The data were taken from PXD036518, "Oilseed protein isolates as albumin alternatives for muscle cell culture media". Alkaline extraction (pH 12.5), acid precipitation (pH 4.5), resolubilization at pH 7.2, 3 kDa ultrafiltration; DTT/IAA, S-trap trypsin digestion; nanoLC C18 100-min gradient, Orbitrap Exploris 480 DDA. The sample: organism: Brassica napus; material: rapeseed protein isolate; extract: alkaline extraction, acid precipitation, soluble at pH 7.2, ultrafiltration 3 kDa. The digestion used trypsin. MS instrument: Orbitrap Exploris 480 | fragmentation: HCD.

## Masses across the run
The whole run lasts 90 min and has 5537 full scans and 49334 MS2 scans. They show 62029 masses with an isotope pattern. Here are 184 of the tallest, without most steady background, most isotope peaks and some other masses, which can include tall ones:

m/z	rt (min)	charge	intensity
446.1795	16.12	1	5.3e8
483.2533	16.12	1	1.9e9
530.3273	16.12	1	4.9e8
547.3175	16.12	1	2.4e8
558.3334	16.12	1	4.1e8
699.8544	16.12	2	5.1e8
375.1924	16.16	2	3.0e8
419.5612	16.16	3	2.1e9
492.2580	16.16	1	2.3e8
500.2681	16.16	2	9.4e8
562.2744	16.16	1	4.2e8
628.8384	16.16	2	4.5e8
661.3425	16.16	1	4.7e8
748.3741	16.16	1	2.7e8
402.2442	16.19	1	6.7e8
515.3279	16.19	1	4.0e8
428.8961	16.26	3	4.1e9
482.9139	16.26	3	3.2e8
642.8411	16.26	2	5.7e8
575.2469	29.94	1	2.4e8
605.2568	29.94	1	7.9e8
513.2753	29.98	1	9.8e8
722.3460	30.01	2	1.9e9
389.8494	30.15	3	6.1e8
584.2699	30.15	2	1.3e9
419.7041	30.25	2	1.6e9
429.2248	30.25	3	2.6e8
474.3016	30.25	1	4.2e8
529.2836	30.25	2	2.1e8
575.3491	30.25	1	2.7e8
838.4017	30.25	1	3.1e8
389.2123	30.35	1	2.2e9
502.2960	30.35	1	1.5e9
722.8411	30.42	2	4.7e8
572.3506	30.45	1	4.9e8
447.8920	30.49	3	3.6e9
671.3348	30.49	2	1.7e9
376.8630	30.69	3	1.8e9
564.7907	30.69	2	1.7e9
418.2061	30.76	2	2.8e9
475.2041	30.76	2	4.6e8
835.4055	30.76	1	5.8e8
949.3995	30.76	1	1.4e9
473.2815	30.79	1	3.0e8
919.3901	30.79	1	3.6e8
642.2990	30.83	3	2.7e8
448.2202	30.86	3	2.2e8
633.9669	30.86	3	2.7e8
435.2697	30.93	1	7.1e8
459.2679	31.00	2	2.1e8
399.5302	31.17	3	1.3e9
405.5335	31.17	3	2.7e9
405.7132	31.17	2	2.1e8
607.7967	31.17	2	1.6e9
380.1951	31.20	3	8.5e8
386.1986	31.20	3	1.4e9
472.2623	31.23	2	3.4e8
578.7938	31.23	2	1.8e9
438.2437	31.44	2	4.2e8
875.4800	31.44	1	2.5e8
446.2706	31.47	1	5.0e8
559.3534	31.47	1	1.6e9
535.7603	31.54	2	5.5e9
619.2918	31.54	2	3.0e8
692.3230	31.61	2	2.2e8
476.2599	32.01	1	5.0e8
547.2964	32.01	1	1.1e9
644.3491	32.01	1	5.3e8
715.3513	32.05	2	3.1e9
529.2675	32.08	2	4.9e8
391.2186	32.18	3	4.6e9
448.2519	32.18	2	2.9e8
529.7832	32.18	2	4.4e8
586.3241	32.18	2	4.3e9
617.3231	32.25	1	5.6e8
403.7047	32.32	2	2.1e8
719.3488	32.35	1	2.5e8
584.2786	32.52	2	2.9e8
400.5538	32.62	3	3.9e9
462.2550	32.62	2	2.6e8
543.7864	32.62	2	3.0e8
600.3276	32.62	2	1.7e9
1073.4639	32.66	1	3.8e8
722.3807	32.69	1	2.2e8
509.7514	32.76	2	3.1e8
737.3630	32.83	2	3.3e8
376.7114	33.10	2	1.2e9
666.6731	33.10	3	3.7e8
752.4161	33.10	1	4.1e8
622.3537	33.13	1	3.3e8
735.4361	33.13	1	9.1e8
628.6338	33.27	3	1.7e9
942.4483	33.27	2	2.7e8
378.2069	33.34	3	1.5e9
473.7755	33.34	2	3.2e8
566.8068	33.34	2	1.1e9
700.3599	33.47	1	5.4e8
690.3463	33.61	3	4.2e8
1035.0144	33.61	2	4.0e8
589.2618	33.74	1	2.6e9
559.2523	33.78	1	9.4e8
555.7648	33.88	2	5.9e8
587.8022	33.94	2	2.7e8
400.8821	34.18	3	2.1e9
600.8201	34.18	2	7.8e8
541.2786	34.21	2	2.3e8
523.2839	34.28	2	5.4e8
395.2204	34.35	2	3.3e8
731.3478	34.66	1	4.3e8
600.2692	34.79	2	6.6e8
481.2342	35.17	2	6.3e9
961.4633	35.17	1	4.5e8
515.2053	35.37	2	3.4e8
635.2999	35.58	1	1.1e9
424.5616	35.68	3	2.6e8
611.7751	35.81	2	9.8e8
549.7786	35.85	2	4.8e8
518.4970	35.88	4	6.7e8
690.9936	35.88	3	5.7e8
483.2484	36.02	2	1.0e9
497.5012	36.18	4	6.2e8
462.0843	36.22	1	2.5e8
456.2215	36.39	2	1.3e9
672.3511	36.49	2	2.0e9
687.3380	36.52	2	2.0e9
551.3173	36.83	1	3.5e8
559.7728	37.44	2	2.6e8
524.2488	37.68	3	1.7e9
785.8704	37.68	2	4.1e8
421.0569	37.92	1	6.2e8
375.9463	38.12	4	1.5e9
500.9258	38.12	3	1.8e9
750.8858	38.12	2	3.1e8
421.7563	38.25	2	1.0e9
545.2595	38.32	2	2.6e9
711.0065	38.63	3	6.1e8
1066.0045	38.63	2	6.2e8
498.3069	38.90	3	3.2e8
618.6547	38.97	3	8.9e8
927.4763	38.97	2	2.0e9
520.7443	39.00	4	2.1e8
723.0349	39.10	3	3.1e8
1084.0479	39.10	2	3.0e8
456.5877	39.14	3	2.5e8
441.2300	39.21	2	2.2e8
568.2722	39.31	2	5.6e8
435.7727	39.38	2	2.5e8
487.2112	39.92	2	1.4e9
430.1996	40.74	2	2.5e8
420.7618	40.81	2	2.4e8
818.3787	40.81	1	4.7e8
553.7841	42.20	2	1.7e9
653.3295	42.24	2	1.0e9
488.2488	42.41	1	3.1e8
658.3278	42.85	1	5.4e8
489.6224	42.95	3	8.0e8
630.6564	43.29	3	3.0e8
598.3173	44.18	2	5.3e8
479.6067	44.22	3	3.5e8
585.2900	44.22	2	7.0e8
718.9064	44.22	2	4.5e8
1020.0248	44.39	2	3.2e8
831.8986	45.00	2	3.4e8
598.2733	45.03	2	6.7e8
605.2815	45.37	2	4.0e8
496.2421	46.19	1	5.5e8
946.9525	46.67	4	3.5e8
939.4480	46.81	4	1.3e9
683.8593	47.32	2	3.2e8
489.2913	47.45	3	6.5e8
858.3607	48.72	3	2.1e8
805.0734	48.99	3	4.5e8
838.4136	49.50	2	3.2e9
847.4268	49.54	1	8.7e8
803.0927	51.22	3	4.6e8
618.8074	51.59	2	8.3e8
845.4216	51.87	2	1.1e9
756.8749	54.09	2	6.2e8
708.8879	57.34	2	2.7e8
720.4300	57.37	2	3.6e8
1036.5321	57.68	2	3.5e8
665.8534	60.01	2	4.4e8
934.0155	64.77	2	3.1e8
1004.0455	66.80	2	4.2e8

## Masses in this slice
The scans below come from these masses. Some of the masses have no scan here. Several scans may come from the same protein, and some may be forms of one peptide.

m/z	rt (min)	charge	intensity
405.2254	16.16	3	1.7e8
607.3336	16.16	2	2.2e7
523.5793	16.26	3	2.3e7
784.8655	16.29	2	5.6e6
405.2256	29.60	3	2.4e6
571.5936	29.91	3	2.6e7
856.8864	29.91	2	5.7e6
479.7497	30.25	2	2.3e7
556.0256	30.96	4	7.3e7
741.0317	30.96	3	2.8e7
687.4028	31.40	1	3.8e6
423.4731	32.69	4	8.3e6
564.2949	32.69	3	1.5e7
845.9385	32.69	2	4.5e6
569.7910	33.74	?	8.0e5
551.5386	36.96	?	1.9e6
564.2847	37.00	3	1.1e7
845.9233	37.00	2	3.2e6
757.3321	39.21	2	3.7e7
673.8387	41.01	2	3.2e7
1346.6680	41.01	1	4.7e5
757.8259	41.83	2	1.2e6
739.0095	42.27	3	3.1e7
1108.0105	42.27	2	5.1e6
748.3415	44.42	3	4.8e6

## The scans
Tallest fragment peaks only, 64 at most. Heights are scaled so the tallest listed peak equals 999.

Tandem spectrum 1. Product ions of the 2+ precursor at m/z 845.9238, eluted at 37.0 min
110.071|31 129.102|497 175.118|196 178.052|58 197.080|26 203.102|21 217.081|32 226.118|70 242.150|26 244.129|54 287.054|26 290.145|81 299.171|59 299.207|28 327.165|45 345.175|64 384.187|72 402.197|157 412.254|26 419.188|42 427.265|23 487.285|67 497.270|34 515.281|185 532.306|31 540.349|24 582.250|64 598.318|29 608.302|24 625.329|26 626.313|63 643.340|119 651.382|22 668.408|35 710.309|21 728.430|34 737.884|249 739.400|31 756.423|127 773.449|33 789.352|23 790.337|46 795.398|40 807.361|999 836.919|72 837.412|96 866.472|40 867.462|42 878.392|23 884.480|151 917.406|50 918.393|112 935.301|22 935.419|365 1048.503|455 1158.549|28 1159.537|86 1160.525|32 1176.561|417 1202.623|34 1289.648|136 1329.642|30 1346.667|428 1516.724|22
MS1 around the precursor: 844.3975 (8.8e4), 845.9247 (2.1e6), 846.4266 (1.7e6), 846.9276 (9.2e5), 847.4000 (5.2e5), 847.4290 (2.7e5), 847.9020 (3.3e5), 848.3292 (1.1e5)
Annotation: {"y1": 175.118, "b2": 217.081, "int(QP)": 226.118, "int(LQ)": 242.150, "int(DK)": 244.129, "y2": 290.145, "int(GLQ)": 299.171, "int(KGL)": 299.207, "b3-H2O": 327.165, "b3": 345.175, "b4-H2O": 384.187, "b4": 402.197, "int(GLQL)": 412.254, "y3": 419.188, "int(KGLQ)": 427.265, "a5": 487.285, "b5-H2O": 497.270, "b5": 515.281, "y4": 582.250, "b6-H2O": 625.329, "b6-NH3": 626.313, "b6": 643.340, "y5": 710.309, "a7": 728.430, "y12²⁺": 737.884, "b7-NH3": 739.400, "b7": 756.423, "y6-H2O": 789.352, "y6-NH3": 790.337, "y13²⁺": 795.398, "y6": 807.361, "precursor-H2O²⁺": 836.919, "precursor-NH3²⁺": 837.412, "b8-H2O": 866.472, "b8-NH3": 867.462, "b8": 884.480, "y7-H2O": 917.406, "y7-NH3": 918.393, "y7": 935.419, "y8": 1048.503, "y9-H2O": 1158.549, "y9-NH3": 1159.537, "y9": 1176.561, "y10": 1289.648, "y11-NH3": 1329.642, "y11": 1346.667, "b13": 1516.724}
Peptide: TDKGLQLQPQYEDR - 99%

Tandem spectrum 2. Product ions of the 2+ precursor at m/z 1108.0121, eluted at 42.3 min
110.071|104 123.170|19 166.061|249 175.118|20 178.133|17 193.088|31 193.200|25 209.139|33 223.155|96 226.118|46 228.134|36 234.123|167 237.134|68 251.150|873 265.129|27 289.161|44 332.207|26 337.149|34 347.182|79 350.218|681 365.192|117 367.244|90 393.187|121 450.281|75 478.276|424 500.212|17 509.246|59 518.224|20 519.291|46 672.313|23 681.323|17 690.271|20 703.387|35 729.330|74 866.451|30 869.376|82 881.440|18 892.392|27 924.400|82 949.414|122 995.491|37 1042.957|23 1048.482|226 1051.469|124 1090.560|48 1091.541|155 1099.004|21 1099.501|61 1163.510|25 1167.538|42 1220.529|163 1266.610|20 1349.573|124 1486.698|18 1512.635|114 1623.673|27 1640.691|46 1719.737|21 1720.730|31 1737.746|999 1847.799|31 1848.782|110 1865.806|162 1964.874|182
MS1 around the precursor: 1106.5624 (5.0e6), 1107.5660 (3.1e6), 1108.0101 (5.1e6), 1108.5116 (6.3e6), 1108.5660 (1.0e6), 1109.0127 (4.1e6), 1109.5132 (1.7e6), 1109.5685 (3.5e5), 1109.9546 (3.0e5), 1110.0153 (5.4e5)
Annotation: {"imm H": 110.071, "y1": 175.118, "int(HV-CO)": 209.139, "a2": 223.155, "int(QP)": 226.118, "int(VQ)": 228.134, "int(HV)": 237.134, "b2": 251.150, "y3": 289.161, "b3-H2O": 332.207, "b3": 350.218, "int(HVQ)": 365.192, "a4": 450.281, "b4": 478.276, "y5": 509.246, "int(PQYE)": 518.224, "y6": 672.313, "int(PQYEGD)": 690.271, "b6": 703.387, "y7": 729.330, "b7": 866.451, "y16²⁺": 869.376, "y8": 892.392, "y17-H2O²⁺": 924.400, "y9": 949.414, "b8": 995.491, "y19-NH3²⁺": 1042.957, "y10": 1048.482, "y19²⁺": 1051.469, "precursor-H2O²⁺": 1099.004, "precursor-NH3²⁺": 1099.501, "y11": 1163.510, "b10": 1167.538, "y12": 1220.529, "b11": 1266.610, "y13": 1349.573, "b13": 1486.698, "y14": 1512.635, "y15-NH3": 1623.673, "y15": 1640.691, "y16-H2O": 1719.737, "y16-NH3": 1720.730, "y16": 1737.746, "y17-H2O": 1847.799, "y17-NH3": 1848.782, "y17": 1865.806, "y18": 1964.874}
Peptide: IHVQPQYEGDVGYGYGYGGR - 99%

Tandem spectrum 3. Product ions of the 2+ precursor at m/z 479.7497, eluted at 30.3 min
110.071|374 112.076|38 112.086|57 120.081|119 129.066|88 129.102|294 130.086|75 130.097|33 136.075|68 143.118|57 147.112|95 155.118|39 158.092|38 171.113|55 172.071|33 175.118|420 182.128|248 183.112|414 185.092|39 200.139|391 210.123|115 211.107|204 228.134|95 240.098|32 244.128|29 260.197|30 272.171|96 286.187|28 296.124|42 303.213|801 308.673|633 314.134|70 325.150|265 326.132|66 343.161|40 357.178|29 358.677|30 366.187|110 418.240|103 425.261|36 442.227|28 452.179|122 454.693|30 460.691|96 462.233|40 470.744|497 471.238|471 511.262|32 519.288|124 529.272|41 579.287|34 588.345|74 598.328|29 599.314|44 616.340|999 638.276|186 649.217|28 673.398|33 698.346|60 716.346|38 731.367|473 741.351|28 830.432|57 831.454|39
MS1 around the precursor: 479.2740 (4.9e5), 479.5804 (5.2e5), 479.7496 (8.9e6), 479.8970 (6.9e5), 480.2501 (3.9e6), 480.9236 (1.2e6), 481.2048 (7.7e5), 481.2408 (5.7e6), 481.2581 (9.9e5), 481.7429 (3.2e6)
Annotation: {"imm R-NH3": 112.086, "y1-NH3": 158.092, "y1": 175.118, "a2": 200.139, "b2-H2O": 210.123, "b2-NH3": 211.107, "b2": 228.134, "int(DK)": 244.128, "y2-NH3": 286.187, "int(DPT-H2O)": 296.124, "y2": 303.213, "y5²⁺": 308.673, "int(DPT)": 314.134, "b3-H2O": 325.150, "b3-NH3": 326.132, "b3": 343.161, "y6-H2O²⁺": 357.178, "y6²⁺": 366.187, "y3": 418.240, "int(PTDK)": 442.227, "precursor-H2O²⁺": 470.744, "precursor-NH3²⁺": 471.238, "y4": 519.288, "y5-H2O": 598.328, "y5-NH3": 599.314, "y5": 616.340, "b6-H2O": 638.276, "y6": 731.367, "y7": 830.432}
Peptide: QVDPTDKR - 99%

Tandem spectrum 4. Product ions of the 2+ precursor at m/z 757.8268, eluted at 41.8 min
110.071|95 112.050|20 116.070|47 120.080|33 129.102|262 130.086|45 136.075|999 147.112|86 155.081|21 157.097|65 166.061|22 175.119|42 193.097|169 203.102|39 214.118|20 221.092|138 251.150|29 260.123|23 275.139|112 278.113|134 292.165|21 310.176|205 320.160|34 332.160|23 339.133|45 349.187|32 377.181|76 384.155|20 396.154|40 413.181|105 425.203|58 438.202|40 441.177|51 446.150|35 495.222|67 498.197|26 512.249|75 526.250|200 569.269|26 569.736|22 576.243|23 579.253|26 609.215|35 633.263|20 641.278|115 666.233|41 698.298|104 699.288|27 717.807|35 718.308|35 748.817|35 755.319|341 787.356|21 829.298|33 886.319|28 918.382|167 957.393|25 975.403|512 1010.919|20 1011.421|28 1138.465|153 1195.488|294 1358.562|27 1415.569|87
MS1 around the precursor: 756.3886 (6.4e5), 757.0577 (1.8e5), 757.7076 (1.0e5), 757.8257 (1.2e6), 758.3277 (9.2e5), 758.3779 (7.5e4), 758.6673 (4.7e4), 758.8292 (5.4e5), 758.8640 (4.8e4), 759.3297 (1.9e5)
Annotation: {"a2": 129.102, "y1-NH3": 130.086, "imm Y": 136.075, "y1": 147.112, "b2": 157.097, "int(GY-CO)": 193.097, "int(GY)": 221.092, "int(GYG)": 278.113, "a3": 292.165, "y2": 310.176, "b3": 320.160, "a4": 349.187, "b4": 377.181, "int(YGY)": 384.155, "y3": 425.203, "int(GYGY)": 441.177, "y4": 526.250, "y10²⁺": 569.736, "b6-H2O": 579.253, "y5": 641.278, "y6": 698.298, "y13-H2O²⁺": 699.288, "precursor-H2O²⁺": 748.817, "y7": 755.319, "y8": 918.382, "y9-H2O": 957.393, "y9": 975.403, "y10": 1138.465, "y11": 1195.488, "y12": 1358.562, "y13": 1415.569}
Peptide: VGYGYGYGGN(deam)TDYK - 99%

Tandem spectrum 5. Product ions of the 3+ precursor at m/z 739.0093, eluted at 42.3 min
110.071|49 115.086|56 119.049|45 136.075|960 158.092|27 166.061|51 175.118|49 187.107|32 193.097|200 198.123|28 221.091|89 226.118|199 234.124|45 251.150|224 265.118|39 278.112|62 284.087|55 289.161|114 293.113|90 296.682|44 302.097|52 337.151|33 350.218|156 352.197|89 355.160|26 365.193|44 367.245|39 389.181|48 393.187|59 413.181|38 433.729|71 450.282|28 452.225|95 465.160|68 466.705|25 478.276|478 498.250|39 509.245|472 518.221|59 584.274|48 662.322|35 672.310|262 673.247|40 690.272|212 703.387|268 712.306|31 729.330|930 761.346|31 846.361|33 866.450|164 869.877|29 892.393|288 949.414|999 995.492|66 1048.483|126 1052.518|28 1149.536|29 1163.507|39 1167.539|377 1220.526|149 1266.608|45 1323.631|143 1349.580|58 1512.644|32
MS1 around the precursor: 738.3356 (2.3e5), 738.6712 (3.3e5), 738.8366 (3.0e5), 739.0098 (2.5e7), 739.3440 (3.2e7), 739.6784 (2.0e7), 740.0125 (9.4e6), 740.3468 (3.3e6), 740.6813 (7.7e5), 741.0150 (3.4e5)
The same neutral mass as scan 2, in a different charge state and at about the same time. Shared peaks include that scan's y7, y8, y9, y10, y11, y12, y13 and y14.
Annotation: {"imm H": 110.071, "imm Y": 136.075, "y1-NH3": 158.092, "y1": 175.118, "int(GY-CO)": 193.097, "int(QP-CO)": 198.123, "int(GY)": 221.091, "int(QP)": 226.118, "b2": 251.150, "int(YE-CO)": 265.118, "int(GYG)": 278.112, "int(EGD-H2O)": 284.087, "y3": 289.161, "int(YE)": 293.113, "int(EGD)": 302.097, "b3": 350.218, "b6²⁺": 352.197, "int(HVQ)": 365.193, "int(PQY)": 389.181, "b7²⁺": 433.729, "a4": 450.282, "y4": 452.225, "int(YEGD)": 465.160, "b4": 478.276, "b8²⁺": 498.250, "y5": 509.245, "int(PQYE)": 518.221, "b10²⁺": 584.274, "b12²⁺": 662.322, "y6": 672.310, "int(PQYEGD)": 690.272, "b6": 703.387, "y7-NH3": 712.306, "y7": 729.330, "b7": 866.450, "y8": 892.393, "y9": 949.414, "b8": 995.492, "y10": 1048.483, "b9": 1052.518, "b10-H2O": 1149.536, "y11": 1163.507, "b10": 1167.539, "y12": 1220.526, "b11": 1266.608, "b12": 1323.631, "y13": 1349.580, "y14": 1512.644}
Peptide: IHVQPQYEGDVGYGYGYGGR - 99%

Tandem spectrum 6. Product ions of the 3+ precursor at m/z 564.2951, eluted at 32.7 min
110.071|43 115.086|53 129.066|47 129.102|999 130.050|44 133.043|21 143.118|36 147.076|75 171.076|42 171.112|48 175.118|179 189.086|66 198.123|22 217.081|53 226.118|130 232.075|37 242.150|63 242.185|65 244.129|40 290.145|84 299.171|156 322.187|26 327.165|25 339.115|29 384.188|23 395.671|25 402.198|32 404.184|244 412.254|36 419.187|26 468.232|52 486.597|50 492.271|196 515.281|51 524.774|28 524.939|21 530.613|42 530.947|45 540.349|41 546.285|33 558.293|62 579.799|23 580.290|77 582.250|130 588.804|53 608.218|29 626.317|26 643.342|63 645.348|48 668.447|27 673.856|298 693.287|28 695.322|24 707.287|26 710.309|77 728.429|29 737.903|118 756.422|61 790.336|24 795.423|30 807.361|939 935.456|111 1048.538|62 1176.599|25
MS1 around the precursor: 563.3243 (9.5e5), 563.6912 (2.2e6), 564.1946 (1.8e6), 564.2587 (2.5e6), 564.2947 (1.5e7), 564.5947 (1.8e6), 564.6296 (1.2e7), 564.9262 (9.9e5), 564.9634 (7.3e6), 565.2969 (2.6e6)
Annotation: {"int(GL-CO)": 143.118, "int(GL)": 171.112, "y1": 175.118, "a2": 189.086, "int(PQ-CO)": 198.123, "b2": 217.081, "int(PQ)": 226.118, "int(LQ)": 242.150, "int(LK)": 242.185, "int(DK)": 244.129, "y2": 290.145, "int(GLQ)": 299.171, "b3-H2O": 327.165, "b4-H2O": 384.188, "y6-NH3²⁺": 395.671, "b4": 402.198, "y6²⁺": 404.184, "int(GLQL)": 412.254, "y3": 419.187, "y7²⁺": 468.232, "y12³⁺": 492.271, "b5": 515.281, "y8²⁺": 524.774, "y13³⁺": 530.613, "y13³⁺ isotope": 530.947, "precursor-H2O³⁺": 558.293, "y9-H2O²⁺": 579.799, "y9-NH3²⁺": 580.290, "y4": 582.250, "y9²⁺": 588.804, "b6-NH3": 626.317, "b6": 643.342, "y10²⁺": 645.348, "y11²⁺": 673.856, "y5-NH3": 693.287, "y5": 710.309, "a7": 728.429, "y12²⁺": 737.903, "b7": 756.422, "y6-NH3": 790.336, "y13²⁺": 795.423, "y6": 807.361, "y7": 935.456, "y8": 1048.538, "y9": 1176.599}
Peptide: TDKGLQLKPQYEDR - 99%

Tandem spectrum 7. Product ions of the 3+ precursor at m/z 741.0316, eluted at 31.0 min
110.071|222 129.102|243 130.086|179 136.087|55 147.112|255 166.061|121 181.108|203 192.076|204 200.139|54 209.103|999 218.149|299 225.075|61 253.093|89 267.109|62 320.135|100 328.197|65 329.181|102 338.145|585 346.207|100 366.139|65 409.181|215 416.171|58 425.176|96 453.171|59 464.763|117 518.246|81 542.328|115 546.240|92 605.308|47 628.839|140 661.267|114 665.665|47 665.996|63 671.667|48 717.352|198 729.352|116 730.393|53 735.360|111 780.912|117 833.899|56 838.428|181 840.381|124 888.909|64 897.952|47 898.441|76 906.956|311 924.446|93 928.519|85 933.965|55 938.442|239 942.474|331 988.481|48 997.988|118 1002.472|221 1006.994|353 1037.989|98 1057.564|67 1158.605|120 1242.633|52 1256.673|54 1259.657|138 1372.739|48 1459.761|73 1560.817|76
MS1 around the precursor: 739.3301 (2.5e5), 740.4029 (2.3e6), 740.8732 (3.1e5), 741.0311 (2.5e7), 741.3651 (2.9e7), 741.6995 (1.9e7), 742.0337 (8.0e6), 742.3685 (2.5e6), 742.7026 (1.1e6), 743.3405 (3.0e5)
Annotation: {"imm H": 110.071, "y1-H2O": 129.102, "y1-NH3": 130.086, "y1": 147.112, "a2": 181.108, "y2-H2O": 200.139, "b2": 209.103, "y2": 218.149, "int(HD)": 253.093, "int(HE)": 267.109, "b3-H2O": 320.135, "y3-H2O": 328.197, "y3-NH3": 329.181, "b3": 338.145, "y3": 346.207, "b4": 409.181, "b8-H2O²⁺": 416.171, "b8²⁺": 425.176, "int(EAHD)": 453.171, "y8²⁺": 464.763, "a5": 518.246, "y5": 542.328, "b5": 546.240, "b6": 661.267, "y18³⁺": 671.667, "y19³⁺": 717.352, "y13²⁺": 730.393, "precursor-NH3³⁺": 735.360, "y14²⁺": 780.912, "y15²⁺": 838.428, "b15²⁺": 840.381, "b16²⁺": 888.909, "y16-H2O²⁺": 897.952, "y16-NH3²⁺": 898.441, "y16²⁺": 906.956, "y8": 928.519, "y17-NH3²⁺": 933.965, "b17²⁺": 938.442, "y17²⁺": 942.474, "y18-H2O²⁺": 997.988, "b18²⁺": 1002.472, "y18²⁺": 1006.994, "b19²⁺": 1037.989, "y9": 1057.564, "y10": 1158.605, "y11-NH3": 1242.633, "y11": 1259.657, "y12": 1372.739, "y13": 1459.761, "y14": 1560.817}
Peptide: AHEAHDTSLTTETREPVQAK - 99%

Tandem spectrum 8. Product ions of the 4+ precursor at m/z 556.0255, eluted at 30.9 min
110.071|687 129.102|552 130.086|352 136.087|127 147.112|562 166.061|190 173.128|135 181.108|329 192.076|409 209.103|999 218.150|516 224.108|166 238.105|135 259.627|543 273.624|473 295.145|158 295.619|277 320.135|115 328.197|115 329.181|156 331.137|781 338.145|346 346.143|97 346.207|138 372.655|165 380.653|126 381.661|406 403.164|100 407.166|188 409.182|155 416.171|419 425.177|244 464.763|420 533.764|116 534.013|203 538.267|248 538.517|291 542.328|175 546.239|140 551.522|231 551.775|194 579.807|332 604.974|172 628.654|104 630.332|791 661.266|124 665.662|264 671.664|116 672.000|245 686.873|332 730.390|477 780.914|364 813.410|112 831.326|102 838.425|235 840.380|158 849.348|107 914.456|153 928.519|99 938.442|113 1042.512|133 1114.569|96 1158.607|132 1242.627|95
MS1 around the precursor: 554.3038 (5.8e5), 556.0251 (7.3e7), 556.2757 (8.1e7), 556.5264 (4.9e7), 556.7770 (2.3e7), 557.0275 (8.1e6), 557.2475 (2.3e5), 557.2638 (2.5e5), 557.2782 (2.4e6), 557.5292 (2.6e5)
The same neutral mass as scan 7, at another charge and at about the same time. Recurring here: that scan's y5, y8, y8²⁺, y10, y13²⁺, y14²⁺, y15²⁺ and y18³⁺.
Annotation: {"imm H": 110.071, "y1-H2O": 129.102, "y1-NH3": 130.086, "y1": 147.112, "a2": 181.108, "b2": 209.103, "y2": 218.150, "b5²⁺": 273.624, "b3-H2O": 320.135, "y3-H2O": 328.197, "y3-NH3": 329.181, "b6²⁺": 331.137, "b3": 338.145, "y3": 346.207, "b7-H2O²⁺": 372.655, "b7²⁺": 381.661, "b4": 409.182, "b8-H2O²⁺": 416.171, "b8²⁺": 425.177, "y8²⁺": 464.763, "y19⁴⁺": 538.267, "y19⁴⁺ isotope": 538.517, "y5": 542.328, "b5": 546.239, "precursor-H2O⁴⁺": 551.522, "precursor-H2O⁴⁺ isotope": 551.775, "y10²⁺": 579.807, "y16³⁺": 604.974, "y17³⁺": 628.654, "y11²⁺": 630.332, "b6": 661.266, "y18³⁺": 671.664, "y18³⁺ isotope": 672.000, "y12²⁺": 686.873, "y13²⁺": 730.390, "y14²⁺": 780.914, "y15²⁺": 838.425, "b15²⁺": 840.380, "b8": 849.348, "y8": 928.519, "b17²⁺": 938.442, "y10": 1158.607, "y11-NH3": 1242.627}
Peptide: AHEAHDTSLTTETREPVQAK - 99%

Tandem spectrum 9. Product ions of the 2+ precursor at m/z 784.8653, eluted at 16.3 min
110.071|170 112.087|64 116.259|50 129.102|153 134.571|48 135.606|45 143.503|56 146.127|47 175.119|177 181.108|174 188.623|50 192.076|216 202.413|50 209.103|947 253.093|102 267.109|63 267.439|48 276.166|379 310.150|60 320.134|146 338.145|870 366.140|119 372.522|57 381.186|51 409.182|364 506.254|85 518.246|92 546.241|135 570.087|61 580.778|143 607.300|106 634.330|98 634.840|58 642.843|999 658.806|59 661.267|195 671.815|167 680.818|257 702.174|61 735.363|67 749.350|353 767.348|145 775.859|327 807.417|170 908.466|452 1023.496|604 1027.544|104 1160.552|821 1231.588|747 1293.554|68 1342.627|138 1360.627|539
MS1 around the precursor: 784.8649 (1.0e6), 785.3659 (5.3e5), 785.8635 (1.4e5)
Relative to scan 8, the neutral mass is about 652.36 Da lighter. The peaks in common include that scan's b2, b3, b4, b5 and b6. Moved by the same mass: that scan's y8 to 276.166 (y2 here), y10 to 506.254 (y4 here).
Annotation: {"imm H": 110.071, "imm R-NH3": 112.087, "y1": 175.119, "a2": 181.108, "b2": 209.103, "int(HD)": 253.093, "int(HE)": 267.109, "y2": 276.166, "a3": 310.150, "b3-H2O": 320.134, "b3": 338.145, "a4": 381.186, "b4": 409.182, "y4": 506.254, "a5": 518.246, "b5": 546.241, "y10²⁺": 580.778, "y5": 607.300, "b6": 661.267, "y12-H2O²⁺": 671.815, "y12²⁺": 680.818, "y13²⁺": 749.350, "precursor-H2O²⁺": 775.859, "y7": 807.417, "y8": 908.466, "y9": 1023.496, "y10": 1160.552, "y11": 1231.588, "y12-H2O": 1342.627, "y12": 1360.627}
Peptide: AHEAHDTSLTTETR - 99%

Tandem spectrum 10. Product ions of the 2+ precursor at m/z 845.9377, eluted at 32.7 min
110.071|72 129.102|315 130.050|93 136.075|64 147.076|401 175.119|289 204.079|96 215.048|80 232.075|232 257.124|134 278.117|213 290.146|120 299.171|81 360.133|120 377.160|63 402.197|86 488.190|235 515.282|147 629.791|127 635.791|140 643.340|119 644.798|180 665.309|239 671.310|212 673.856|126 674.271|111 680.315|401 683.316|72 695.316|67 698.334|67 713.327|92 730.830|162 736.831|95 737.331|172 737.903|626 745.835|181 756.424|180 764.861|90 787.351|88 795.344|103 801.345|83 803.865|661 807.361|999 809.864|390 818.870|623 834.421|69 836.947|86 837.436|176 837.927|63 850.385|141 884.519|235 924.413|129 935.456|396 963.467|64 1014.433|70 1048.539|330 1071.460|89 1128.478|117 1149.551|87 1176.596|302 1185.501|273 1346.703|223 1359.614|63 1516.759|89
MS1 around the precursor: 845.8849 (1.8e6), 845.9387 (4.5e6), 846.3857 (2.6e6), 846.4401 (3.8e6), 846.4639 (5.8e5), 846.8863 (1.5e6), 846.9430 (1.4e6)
Same neutral mass as scan 6, at another charge and at about the same time. Recurring here: that scan's y1, y2, y6, y7, y8, y9, y11²⁺ and y12²⁺.
Annotation: {"imm Y": 136.075, "y1": 175.119, "y2": 290.146, "int(GLQ)": 299.171, "b4": 402.197, "b5": 515.282, "b6": 643.340, "y11²⁺": 673.856, "y12²⁺": 737.903, "b7": 756.424, "y6": 807.361, "b8": 884.519, "y7": 935.456, "y8": 1048.539, "y9": 1176.596, "y11": 1346.703, "b13": 1516.759}
Peptide: TDKGLQLKPQYEDR - 99%
Likely also present: GGGGGGYGGGGGYGGGGGGYGR (2+), giving y9 737.331, y12 1014.433, y13 1071.460, y14 1128.478, y15 1185.501

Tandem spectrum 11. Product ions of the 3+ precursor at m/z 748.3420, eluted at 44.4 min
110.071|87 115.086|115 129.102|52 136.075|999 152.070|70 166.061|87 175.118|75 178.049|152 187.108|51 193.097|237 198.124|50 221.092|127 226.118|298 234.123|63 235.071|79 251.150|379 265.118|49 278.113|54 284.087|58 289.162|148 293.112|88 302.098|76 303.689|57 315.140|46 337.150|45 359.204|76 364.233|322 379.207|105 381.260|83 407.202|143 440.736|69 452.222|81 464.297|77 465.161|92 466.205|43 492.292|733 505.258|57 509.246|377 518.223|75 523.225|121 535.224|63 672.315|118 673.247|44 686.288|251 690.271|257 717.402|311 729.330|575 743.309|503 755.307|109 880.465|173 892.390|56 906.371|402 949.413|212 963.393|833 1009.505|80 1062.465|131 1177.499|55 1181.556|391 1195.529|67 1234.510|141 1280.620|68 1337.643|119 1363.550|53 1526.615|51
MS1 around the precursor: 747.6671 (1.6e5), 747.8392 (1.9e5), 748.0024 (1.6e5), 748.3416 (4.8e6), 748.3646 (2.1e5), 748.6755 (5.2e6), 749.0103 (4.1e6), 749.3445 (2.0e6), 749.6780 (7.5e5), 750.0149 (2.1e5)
Annotation: nothing assigned
Peptide: unidentified

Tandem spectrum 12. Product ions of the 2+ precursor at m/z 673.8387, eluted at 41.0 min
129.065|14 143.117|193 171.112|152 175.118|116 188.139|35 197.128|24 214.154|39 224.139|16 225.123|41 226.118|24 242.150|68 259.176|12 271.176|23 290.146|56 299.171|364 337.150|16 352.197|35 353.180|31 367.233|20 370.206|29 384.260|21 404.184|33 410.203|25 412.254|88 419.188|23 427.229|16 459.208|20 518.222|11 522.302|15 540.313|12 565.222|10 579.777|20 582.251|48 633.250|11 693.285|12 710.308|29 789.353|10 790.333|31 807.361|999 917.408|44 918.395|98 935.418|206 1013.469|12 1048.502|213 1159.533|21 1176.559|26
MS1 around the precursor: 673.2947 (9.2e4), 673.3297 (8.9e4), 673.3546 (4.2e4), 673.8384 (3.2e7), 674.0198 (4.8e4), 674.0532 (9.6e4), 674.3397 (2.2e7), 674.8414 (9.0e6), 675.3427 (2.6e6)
Relative to scan 1, this peptide measures about 344.17 Da lighter. The peaks in common include that scan's y2, y3, y4, y5, y6, y7, y8 and y9. Shifted by that mass: scan 1's b5 to 171.112 (b2 here), b6 to 299.171 (b3 here), b7 to 412.254 (b4 here), b8 to 540.313 (b5 here).
Annotation: {"a2": 143.117, "b2": 171.112, "y1": 175.118, "int(LQ-CO)": 214.154, "int(QP)": 226.118, "int(LQ)": 242.150, "a3": 271.176, "y2": 290.146, "b3": 299.171, "int(QLQ)": 370.206, "a4": 384.260, "y6²⁺": 404.184, "b4": 412.254, "y3": 419.188, "y7-H2O²⁺": 459.208, "int(PQYE)": 518.222, "b5-H2O": 522.302, "b5": 540.313, "y4-NH3": 565.222, "y9-H2O²⁺": 579.777, "y4": 582.251, "int(PQYED)": 633.250, "y5-NH3": 693.285, "y5": 710.308, "y6-H2O": 789.353, "y6-NH3": 790.333, "y6": 807.361, "y7-H2O": 917.408, "y7-NH3": 918.395, "y7": 935.418, "y8": 1048.502, "y9-NH3": 1159.533, "y9": 1176.559}
Peptide: GLQLQPQYEDR - 99%

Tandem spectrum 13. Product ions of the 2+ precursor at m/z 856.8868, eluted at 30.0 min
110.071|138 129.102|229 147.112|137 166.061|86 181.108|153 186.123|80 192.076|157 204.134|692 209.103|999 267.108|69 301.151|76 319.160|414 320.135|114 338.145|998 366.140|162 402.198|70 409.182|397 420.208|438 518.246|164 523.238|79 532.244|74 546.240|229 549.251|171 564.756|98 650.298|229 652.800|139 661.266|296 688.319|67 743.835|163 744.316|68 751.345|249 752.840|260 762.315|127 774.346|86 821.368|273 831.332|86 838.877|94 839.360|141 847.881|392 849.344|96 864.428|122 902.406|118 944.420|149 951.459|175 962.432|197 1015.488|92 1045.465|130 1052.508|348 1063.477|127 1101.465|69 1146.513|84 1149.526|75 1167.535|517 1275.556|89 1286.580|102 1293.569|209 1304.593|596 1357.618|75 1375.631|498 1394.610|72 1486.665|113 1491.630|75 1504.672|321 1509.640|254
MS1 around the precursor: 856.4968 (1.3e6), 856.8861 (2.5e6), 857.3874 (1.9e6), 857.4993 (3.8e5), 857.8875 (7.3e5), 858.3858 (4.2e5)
Annotation: {"imm H": 110.071, "y1-H2O": 129.102, "y1": 147.112, "a2": 181.108, "y2-H2O": 186.123, "y2": 204.134, "b2": 209.103, "int(HE)": 267.108, "y3-H2O": 301.151, "y3": 319.160, "b3-H2O": 320.135, "b3": 338.145, "y4-H2O": 402.198, "b4": 409.182, "y4": 420.208, "y10-NH3²⁺": 518.246, "b10-H2O²⁺": 523.238, "b10²⁺": 532.244, "b5": 546.240, "y5": 549.251, "y6": 650.298, "y12²⁺": 652.800, "b6": 661.266, "y13²⁺": 688.319, "y14-H2O²⁺": 743.835, "y7": 751.345, "y14²⁺": 752.840, "b7": 762.315, "y15²⁺": 821.368, "b8-H2O": 831.332, "precursor-H2O²⁺": 847.881, "b8": 849.344, "y8": 864.428, "b9-H2O": 944.420, "y9": 951.459, "b9": 962.432, "b10-H2O": 1045.465, "y10": 1052.508, "b10": 1063.477, "b11-H2O": 1146.513, "y11-H2O": 1149.526, "y11": 1167.535, "b12-H2O": 1275.556, "y12-H2O": 1286.580, "b12": 1293.569, "y12": 1304.593, "y13-H2O": 1357.618, "y13": 1375.631, "b13": 1394.610, "y14-H2O": 1486.665, "b14-H2O": 1491.630, "y14": 1504.672, "b14": 1509.640}
Peptide: AHEAHDTSLTTETN(deam)GK - 99%

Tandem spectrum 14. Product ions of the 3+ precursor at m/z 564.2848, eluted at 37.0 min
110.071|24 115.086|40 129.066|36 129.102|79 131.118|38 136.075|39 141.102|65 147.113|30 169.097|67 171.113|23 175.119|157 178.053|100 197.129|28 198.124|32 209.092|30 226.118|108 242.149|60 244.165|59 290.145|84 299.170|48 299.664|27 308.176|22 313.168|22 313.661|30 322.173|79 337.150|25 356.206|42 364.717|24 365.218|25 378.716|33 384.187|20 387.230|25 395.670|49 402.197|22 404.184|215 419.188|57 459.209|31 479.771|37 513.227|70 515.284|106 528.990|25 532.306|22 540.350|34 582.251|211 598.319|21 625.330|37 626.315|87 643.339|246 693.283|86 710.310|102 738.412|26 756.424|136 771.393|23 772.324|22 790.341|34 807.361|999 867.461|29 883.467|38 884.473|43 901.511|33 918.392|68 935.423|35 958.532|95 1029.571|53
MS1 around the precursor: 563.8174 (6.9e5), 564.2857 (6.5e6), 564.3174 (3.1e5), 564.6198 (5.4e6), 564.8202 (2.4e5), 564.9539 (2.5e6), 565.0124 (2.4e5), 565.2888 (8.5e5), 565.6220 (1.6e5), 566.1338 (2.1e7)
Same neutral mass as scan 1, at another charge and at about the same time. The peaks in common include scan 1's b8, y1, y2, y3, y4, y5, y6 and y7.
Annotation: {"imm Y": 136.075, "int(GL)": 171.113, "y1": 175.119, "int(QP-CO)": 198.124, "int(QP)": 226.118, "int(LQ)": 242.149, "y2": 290.145, "int(GLQ)": 299.170, "b6-H2O²⁺": 313.168, "b6-NH3²⁺": 313.661, "b6²⁺": 322.173, "b7²⁺": 378.716, "b4-H2O": 384.187, "y6-NH3²⁺": 395.670, "b4": 402.197, "y6²⁺": 404.184, "y3": 419.188, "y7-H2O²⁺": 459.209, "b5": 515.284, "y4": 582.251, "b6-H2O": 625.330, "b6-NH3": 626.315, "b6": 643.339, "y5-NH3": 693.283, "y5": 710.310, "b7-H2O": 738.412, "b7": 756.424, "y6-NH3": 790.341, "y6": 807.361, "b8-NH3": 867.461, "b8": 884.473, "y7-NH3": 918.392, "y7": 935.423}
Peptide: TDKGLQLQPQYEDR - 99%

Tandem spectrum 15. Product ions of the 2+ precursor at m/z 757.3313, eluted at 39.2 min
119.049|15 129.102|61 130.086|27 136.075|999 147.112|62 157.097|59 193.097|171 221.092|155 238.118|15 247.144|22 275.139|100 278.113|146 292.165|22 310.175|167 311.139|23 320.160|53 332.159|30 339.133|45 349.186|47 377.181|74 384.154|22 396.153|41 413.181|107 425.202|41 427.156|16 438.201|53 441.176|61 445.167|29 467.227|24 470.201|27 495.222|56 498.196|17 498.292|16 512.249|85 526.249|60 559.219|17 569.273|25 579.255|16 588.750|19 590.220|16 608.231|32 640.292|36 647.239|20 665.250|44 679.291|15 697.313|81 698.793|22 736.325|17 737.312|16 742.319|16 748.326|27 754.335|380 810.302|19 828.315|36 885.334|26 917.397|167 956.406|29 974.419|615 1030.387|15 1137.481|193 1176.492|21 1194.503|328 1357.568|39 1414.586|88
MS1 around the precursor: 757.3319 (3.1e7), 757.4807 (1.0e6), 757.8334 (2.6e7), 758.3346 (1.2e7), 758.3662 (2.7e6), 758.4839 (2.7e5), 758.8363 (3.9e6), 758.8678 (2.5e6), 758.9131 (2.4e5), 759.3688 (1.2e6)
Against scan 4, the neutral mass is about 0.99 Da lighter. The peaks in common include that scan's b2, b3, b4, y1, y2, y3 and y4. Moved by the same mass: scan 4's y5 to 640.292, y6 to 697.313, y7 to 754.335, y8 to 917.397, y9 to 974.419.
Annotation: {"a2": 129.102, "y1-NH3": 130.086, "imm Y": 136.075, "y1": 147.112, "b2": 157.097, "int(GY-CO)": 193.097, "int(GY)": 221.092, "int(GYG)": 278.113, "a3": 292.165, "y2": 310.175, "b3": 320.160, "a4": 349.186, "b4": 377.181, "int(YGY)": 384.154, "y3": 425.202, "int(GYGY)": 441.176, "y4": 526.249, "b6-H2O": 579.255, "y11-H2O²⁺": 588.750, "y5": 640.292, "y12²⁺": 679.291, "y6": 697.313, "y13-H2O²⁺": 698.793, "y7-H2O": 736.325, "y7-NH3": 737.312, "b7-H2O": 742.319, "precursor-H2O²⁺": 748.326, "y7": 754.335, "y8": 917.397, "y9-H2O": 956.406, "y9": 974.419, "y10": 1137.481, "y11-H2O": 1176.492, "y11": 1194.503, "y12": 1357.568, "y13": 1414.586}
Peptide: VGYGYGYGGNTDYK - 99%

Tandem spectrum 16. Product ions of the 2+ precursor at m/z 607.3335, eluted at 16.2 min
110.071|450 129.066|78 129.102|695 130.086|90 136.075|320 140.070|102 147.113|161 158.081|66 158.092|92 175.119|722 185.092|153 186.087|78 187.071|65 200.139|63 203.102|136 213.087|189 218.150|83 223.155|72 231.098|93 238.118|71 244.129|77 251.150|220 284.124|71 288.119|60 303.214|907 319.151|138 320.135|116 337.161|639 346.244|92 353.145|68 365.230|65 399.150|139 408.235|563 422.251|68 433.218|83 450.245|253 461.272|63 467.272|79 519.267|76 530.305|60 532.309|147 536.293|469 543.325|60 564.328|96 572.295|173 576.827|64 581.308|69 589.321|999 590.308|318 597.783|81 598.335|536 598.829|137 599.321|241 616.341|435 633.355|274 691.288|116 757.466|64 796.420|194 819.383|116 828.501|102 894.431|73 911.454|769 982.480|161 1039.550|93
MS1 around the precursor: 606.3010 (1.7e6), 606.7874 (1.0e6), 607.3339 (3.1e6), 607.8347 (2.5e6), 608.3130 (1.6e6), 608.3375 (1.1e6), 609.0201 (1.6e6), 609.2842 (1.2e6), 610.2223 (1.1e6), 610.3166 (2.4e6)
Compared with scan 3, this peptide measures about 255.17 Da heavier. The peaks in common include that scan's y1, y2 and y5. Moved by the same mass: that scan's b3 to 598.335 (b5 here).
Annotation: {"y1-NH3": 158.092, "y1": 175.119, "y2": 303.214, "b5-NH3": 581.308, "b5": 598.335, "y5": 616.341, "b8-NH3": 894.431, "b8": 911.454, "b9": 1039.550}
Peptide: RVQVDPTDKR - 90%

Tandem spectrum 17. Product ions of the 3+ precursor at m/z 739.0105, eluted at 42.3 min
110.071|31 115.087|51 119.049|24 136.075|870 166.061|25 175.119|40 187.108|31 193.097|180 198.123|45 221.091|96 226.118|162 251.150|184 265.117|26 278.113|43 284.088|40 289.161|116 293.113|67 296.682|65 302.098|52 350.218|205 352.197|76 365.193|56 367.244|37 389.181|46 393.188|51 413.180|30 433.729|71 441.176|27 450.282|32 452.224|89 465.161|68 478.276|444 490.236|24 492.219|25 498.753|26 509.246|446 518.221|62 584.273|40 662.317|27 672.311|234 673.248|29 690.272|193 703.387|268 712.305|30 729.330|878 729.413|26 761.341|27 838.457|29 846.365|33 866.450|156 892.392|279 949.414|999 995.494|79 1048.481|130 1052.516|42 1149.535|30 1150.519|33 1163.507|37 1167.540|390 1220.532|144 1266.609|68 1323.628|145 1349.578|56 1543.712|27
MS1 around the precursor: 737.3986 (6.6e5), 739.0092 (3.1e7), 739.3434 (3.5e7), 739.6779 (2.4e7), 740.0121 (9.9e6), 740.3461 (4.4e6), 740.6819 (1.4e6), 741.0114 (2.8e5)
Same neutral mass as scan 2, at another charge and at about the same time. Recurring here: that scan's y6, y7, y8, y9, y10, y11, y12 and y13.
Annotation: {"imm H": 110.071, "imm Y": 136.075, "y1": 175.119, "int(GY-CO)": 193.097, "int(QP-CO)": 198.123, "int(GY)": 221.091, "int(QP)": 226.118, "b2": 251.150, "int(YE-CO)": 265.117, "int(GYG)": 278.113, "int(EGD-H2O)": 284.088, "y3": 289.161, "int(YE)": 293.113, "int(EGD)": 302.098, "b3": 350.218, "b6²⁺": 352.197, "int(HVQ)": 365.193, "int(PQY)": 389.181, "b7²⁺": 433.729, "int(GYGY)": 441.176, "a4": 450.282, "y4": 452.224, "int(YEGD)": 465.161, "b4": 478.276, "y5-NH3": 492.219, "y5": 509.246, "int(PQYE)": 518.221, "b10²⁺": 584.273, "b12²⁺": 662.317, "y6": 672.311, "int(PQYEGD)": 690.272, "b6": 703.387, "y7-NH3": 712.305, "y7": 729.330, "a7": 838.457, "b7": 866.450, "y8": 892.392, "y9": 949.414, "b8": 995.494, "y10": 1048.481, "b9": 1052.516, "b10-H2O": 1149.535, "b10-NH3": 1150.519, "y11": 1163.507, "b10": 1167.540, "y12": 1220.532, "b11": 1266.609, "b12": 1323.628, "y13": 1349.578, "b14": 1543.712}
Peptide: IHVQPQYEGDVGYGYGYGGR - 99%

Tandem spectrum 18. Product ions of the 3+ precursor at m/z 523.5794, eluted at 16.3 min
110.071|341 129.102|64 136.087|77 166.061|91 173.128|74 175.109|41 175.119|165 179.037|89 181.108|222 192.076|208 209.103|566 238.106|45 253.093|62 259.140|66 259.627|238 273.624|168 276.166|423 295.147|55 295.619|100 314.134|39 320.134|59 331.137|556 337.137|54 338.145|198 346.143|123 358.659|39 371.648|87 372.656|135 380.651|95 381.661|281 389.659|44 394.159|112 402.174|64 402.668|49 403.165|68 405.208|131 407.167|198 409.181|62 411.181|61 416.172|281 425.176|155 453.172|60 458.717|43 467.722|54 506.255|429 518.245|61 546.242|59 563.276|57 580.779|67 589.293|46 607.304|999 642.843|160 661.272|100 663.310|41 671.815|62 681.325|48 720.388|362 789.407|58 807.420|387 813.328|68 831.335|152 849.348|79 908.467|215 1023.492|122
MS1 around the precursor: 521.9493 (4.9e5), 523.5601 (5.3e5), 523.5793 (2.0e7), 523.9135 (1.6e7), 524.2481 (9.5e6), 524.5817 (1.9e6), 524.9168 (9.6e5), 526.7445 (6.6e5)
Same neutral mass as scan 9, in a different charge state and at about the same time. The peaks in common include that scan's y1, y2, y4, y5, y7, y8, y9 and y10²⁺.
Annotation: {"imm H": 110.071, "y1": 175.119, "a2": 181.108, "b2": 209.103, "int(HD)": 253.093, "y2-NH3": 259.140, "b5²⁺": 273.624, "y2": 276.166, "y5-H2O²⁺": 295.147, "b3-H2O": 320.134, "b6²⁺": 331.137, "b3": 338.145, "b7-H2O²⁺": 372.656, "b7²⁺": 381.661, "y3": 405.208, "b4": 409.181, "b8-H2O²⁺": 416.172, "b8²⁺": 425.176, "int(EAHD)": 453.172, "y4": 506.255, "a5": 518.245, "b5": 546.242, "y10²⁺": 580.779, "y5-H2O": 589.293, "y5": 607.304, "b6": 661.272, "y12-H2O²⁺": 671.815, "y6": 720.388, "y7-H2O": 789.407, "y7": 807.420, "b8-H2O": 831.335, "b8": 849.348, "y8": 908.467, "y9": 1023.492}
Peptide: AHEAHDTSLTTETR - 99%

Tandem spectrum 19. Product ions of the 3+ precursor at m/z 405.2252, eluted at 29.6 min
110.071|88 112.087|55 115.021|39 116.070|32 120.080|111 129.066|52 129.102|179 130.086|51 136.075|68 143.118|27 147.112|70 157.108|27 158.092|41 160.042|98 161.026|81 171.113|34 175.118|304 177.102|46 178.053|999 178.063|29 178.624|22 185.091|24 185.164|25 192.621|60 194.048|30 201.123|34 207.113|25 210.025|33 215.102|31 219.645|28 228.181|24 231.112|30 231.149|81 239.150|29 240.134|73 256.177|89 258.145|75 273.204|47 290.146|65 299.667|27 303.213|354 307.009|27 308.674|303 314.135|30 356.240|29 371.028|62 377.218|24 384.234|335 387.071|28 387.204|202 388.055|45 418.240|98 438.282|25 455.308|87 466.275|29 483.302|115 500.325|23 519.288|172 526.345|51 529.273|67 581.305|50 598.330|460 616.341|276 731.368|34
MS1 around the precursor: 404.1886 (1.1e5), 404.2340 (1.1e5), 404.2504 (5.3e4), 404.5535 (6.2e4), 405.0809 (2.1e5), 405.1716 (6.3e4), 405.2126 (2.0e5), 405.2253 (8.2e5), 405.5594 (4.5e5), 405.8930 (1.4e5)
The same neutral mass as scan 16, in a different charge state, but 13 min later. Shared peaks include that scan's b5, y1, y2 and y5.
Annotation: {"imm R-NH3": 112.087, "b2-NH3²⁺": 120.080, "y1-H2O": 157.108, "y1-NH3": 158.092, "y1": 175.118, "b3²⁺": 192.621, "int(VD)": 215.102, "a2": 228.181, "b2-NH3": 239.150, "b2": 256.177, "b5²⁺": 299.667, "y2": 303.213, "y5²⁺": 308.674, "int(DPT)": 314.135, "a3": 356.240, "b3": 384.234, "y3": 418.240, "a4": 455.308, "b4-NH3": 466.275, "b4": 483.302, "y4": 519.288, "b5-NH3": 581.305, "b5": 598.330, "y5": 616.341, "y6": 731.368}
Peptide: RVQVDPTDKR - 99%

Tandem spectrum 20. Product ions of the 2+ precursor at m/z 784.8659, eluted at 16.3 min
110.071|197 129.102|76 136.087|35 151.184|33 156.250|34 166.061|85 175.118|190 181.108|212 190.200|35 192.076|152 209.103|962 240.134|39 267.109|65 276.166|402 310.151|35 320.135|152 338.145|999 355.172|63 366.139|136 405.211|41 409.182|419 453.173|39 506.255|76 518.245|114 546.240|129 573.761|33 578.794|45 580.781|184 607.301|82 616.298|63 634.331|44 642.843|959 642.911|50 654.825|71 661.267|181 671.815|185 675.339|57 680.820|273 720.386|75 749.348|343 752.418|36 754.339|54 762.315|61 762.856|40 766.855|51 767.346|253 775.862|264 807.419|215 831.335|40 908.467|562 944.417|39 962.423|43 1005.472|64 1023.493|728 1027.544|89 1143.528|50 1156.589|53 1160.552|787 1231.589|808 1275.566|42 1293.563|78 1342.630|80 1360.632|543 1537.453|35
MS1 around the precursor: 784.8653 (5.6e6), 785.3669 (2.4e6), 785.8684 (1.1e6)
Same neutral mass as scan 18, at another charge and at about the same time. Shared peaks include scan 18's y3, y4, y5, y6, y7, y8, y9 and y10²⁺.
Annotation: {"imm H": 110.071, "y1": 175.118, "a2": 181.108, "b2": 209.103, "int(HE)": 267.109, "y2": 276.166, "a3": 310.151, "b3-H2O": 320.135, "b3": 338.145, "y3": 405.211, "b4": 409.182, "int(EAHD)": 453.173, "y4": 506.255, "a5": 518.245, "b5": 546.240, "b11-H2O²⁺": 573.761, "y10²⁺": 580.781, "y5": 607.301, "y11²⁺": 616.298, "b6": 661.267, "y12-H2O²⁺": 671.815, "y12²⁺": 680.820, "y6": 720.386, "y13²⁺": 749.348, "b7": 762.315, "precursor-H2O²⁺": 775.862, "y7": 807.419, "b8-H2O": 831.335, "y8": 908.467, "b9-H2O": 944.417, "b9": 962.423, "y9": 1023.493, "y10-NH3": 1143.528, "y10": 1160.552, "y11": 1231.589, "b12-H2O": 1275.566, "b12": 1293.563, "y12-H2O": 1342.630, "y12": 1360.632}
Peptide: AHEAHDTSLTTETR - 99%

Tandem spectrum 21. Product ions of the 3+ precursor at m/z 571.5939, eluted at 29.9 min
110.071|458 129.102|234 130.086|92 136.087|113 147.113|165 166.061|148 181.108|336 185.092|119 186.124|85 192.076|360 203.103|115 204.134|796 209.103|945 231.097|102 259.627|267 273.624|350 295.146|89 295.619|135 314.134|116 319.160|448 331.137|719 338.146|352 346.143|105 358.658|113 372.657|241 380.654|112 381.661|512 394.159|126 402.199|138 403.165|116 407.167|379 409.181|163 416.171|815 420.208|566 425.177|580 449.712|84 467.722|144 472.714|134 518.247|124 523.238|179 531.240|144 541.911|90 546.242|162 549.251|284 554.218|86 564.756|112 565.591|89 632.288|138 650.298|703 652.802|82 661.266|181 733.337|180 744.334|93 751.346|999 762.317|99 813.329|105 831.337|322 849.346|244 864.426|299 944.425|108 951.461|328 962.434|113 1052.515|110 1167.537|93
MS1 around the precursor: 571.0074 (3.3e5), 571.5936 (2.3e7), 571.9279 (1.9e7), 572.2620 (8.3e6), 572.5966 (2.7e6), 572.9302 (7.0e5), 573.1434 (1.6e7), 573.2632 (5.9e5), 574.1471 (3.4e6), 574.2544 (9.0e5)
Same neutral mass as scan 13, in a different charge state and at about the same time. Recurring here: scan 13's y5, y6, y7, y8, y9, y10, y11 and y12²⁺.
Annotation: {"imm H": 110.071, "y1-H2O": 129.102, "y1-NH3": 130.086, "y1": 147.113, "a2": 181.108, "int(TT-H2O)": 185.092, "y2-H2O": 186.124, "int(TT)": 203.103, "y2": 204.134, "b2": 209.103, "int(TE)": 231.097, "b5²⁺": 273.624, "y3": 319.160, "b6²⁺": 331.137, "b3": 338.146, "b7-H2O²⁺": 372.657, "b7²⁺": 381.661, "y4-H2O": 402.199, "b4": 409.181, "b8-H2O²⁺": 416.171, "y4": 420.208, "b8²⁺": 425.177, "y9-NH3²⁺": 467.722, "b9-H2O²⁺": 472.714, "y10-NH3²⁺": 518.247, "b10-H2O²⁺": 523.238, "y5-H2O": 531.240, "b5": 546.242, "y5": 549.251, "precursor-H2O³⁺": 565.591, "y6-H2O": 632.288, "y6": 650.298, "y12²⁺": 652.802, "b6": 661.266, "y7-H2O": 733.337, "y14-NH3²⁺": 744.334, "y7": 751.346, "b7": 762.317, "b8-H2O": 831.337, "b8": 849.346, "y8": 864.426, "b9-H2O": 944.425, "y9": 951.461, "b9": 962.434, "y10": 1052.515, "y11": 1167.537}
Peptide: AHEAHDTSLTTETN(deam)GK - 99%

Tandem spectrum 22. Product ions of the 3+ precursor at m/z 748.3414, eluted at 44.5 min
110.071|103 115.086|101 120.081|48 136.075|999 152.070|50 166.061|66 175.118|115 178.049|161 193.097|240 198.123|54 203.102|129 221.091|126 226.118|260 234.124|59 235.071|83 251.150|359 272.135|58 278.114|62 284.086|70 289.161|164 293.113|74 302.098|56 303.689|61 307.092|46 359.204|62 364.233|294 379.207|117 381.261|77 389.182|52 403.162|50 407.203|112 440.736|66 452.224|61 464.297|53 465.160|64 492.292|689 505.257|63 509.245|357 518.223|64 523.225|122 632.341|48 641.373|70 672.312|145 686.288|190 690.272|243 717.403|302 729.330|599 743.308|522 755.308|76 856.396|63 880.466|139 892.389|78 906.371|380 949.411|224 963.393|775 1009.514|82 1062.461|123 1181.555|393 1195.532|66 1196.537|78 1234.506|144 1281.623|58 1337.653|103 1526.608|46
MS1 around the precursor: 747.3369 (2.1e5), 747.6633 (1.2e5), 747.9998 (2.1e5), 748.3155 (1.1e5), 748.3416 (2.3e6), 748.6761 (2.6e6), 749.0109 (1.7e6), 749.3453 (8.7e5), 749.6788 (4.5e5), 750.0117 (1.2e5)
Annotation: nothing assigned
Peptide: no peptide assigned

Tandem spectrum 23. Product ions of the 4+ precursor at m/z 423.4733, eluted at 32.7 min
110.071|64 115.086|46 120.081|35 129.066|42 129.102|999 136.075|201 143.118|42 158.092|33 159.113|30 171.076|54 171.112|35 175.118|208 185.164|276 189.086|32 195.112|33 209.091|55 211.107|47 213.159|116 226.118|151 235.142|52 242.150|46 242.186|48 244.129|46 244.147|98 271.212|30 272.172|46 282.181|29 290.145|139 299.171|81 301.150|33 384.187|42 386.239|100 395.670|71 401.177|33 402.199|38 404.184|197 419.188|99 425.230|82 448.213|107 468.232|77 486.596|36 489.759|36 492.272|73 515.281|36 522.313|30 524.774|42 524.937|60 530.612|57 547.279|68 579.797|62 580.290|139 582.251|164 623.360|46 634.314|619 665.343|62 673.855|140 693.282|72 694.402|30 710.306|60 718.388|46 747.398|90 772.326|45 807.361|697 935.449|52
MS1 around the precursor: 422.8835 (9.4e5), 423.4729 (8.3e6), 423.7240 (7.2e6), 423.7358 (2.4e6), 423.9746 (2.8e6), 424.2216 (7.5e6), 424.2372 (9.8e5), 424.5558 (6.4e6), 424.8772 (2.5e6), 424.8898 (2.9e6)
The same neutral mass as scan 6, in a different charge state and at about the same time. The peaks in common include scan 6's y6, y6²⁺, y7, y7²⁺, y8²⁺, y11²⁺, y12³⁺ and y13³⁺.
Annotation: {"imm Y": 136.075, "int(GL-CO)": 143.118, "y1-NH3": 158.092, "int(GL)": 171.112, "y1": 175.118, "a2": 189.086, "int(PQ)": 226.118, "int(LQ)": 242.150, "int(LK)": 242.186, "int(DK)": 244.129, "y2": 290.145, "int(GLQ)": 299.171, "int(DKG)": 301.150, "b4-H2O": 384.187, "y6-NH3²⁺": 395.670, "y3-H2O": 401.177, "b4": 402.199, "y6²⁺": 404.184, "y3": 419.188, "y7²⁺": 468.232, "y12³⁺": 492.272, "b5": 515.281, "y8²⁺": 524.774, "y13³⁺": 530.612, "y9-H2O²⁺": 579.797, "y9-NH3²⁺": 580.290, "y4": 582.251, "y11-NH3²⁺": 665.343, "y11²⁺": 673.855, "y5-NH3": 693.282, "y5": 710.306, "y6": 807.361, "y7": 935.449}
Peptide: TDKGLQLKPQYEDR - 99%

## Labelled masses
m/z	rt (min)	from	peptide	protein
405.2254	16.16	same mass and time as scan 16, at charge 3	RVQVDPTDKR	S2
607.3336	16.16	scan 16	RVQVDPTDKR	S2
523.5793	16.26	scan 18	AHEAHDTSLTTETR	a variant or close relative of S2
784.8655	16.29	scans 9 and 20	AHEAHDTSLTTETR	a variant or close relative of S2
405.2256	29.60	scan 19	RVQVDPTDKR	S2
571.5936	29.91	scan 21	AHEAHDTSLTTETN(deam)GK	a variant or close relative of S2
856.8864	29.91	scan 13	AHEAHDTSLTTETN(deam)GK	a variant or close relative of S2
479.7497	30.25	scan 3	QVDPTDKR	S2
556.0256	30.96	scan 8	AHEAHDTSLTTETREPVQAK	a variant or close relative of S2
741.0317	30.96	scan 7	AHEAHDTSLTTETREPVQAK	a variant or close relative of S2
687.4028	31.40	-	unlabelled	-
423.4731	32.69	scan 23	TDKGLQLKPQYEDR	a variant or close relative of S2
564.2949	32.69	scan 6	TDKGLQLKPQYEDR	a variant or close relative of S2
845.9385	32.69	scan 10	TDKGLQLKPQYEDR	a variant or close relative of S2
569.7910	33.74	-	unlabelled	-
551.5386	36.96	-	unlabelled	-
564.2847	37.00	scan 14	TDKGLQLQPQYEDR	a variant or close relative of S2
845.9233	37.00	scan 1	TDKGLQLQPQYEDR	a variant or close relative of S2
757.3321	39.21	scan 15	VGYGYGYGGNTDYK	a variant or close relative of S2
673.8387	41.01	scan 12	GLQLQPQYEDR	a variant or close relative of S2
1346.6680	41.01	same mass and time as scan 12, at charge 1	GLQLQPQYEDR	a variant or close relative of S2
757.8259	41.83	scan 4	VGYGYGYGGN(deam)TDYK	a variant or close relative of S2
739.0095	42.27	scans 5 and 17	IHVQPQYEGDVGYGYGYGGR	a variant or close relative of S2
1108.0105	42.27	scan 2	IHVQPQYEGDVGYGYGYGGR	a variant or close relative of S2
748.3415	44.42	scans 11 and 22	unlabelled	-

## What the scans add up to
- Scans 1, 2, 3, 4, 5, 6, 7, 8, 9, 10, 12, 13, 14, 15, 16, 17, 18, 19, 20, 21 and 23: 10 peptides of Oleosin S2-2 (S2, C3S7F1) or of its close relatives.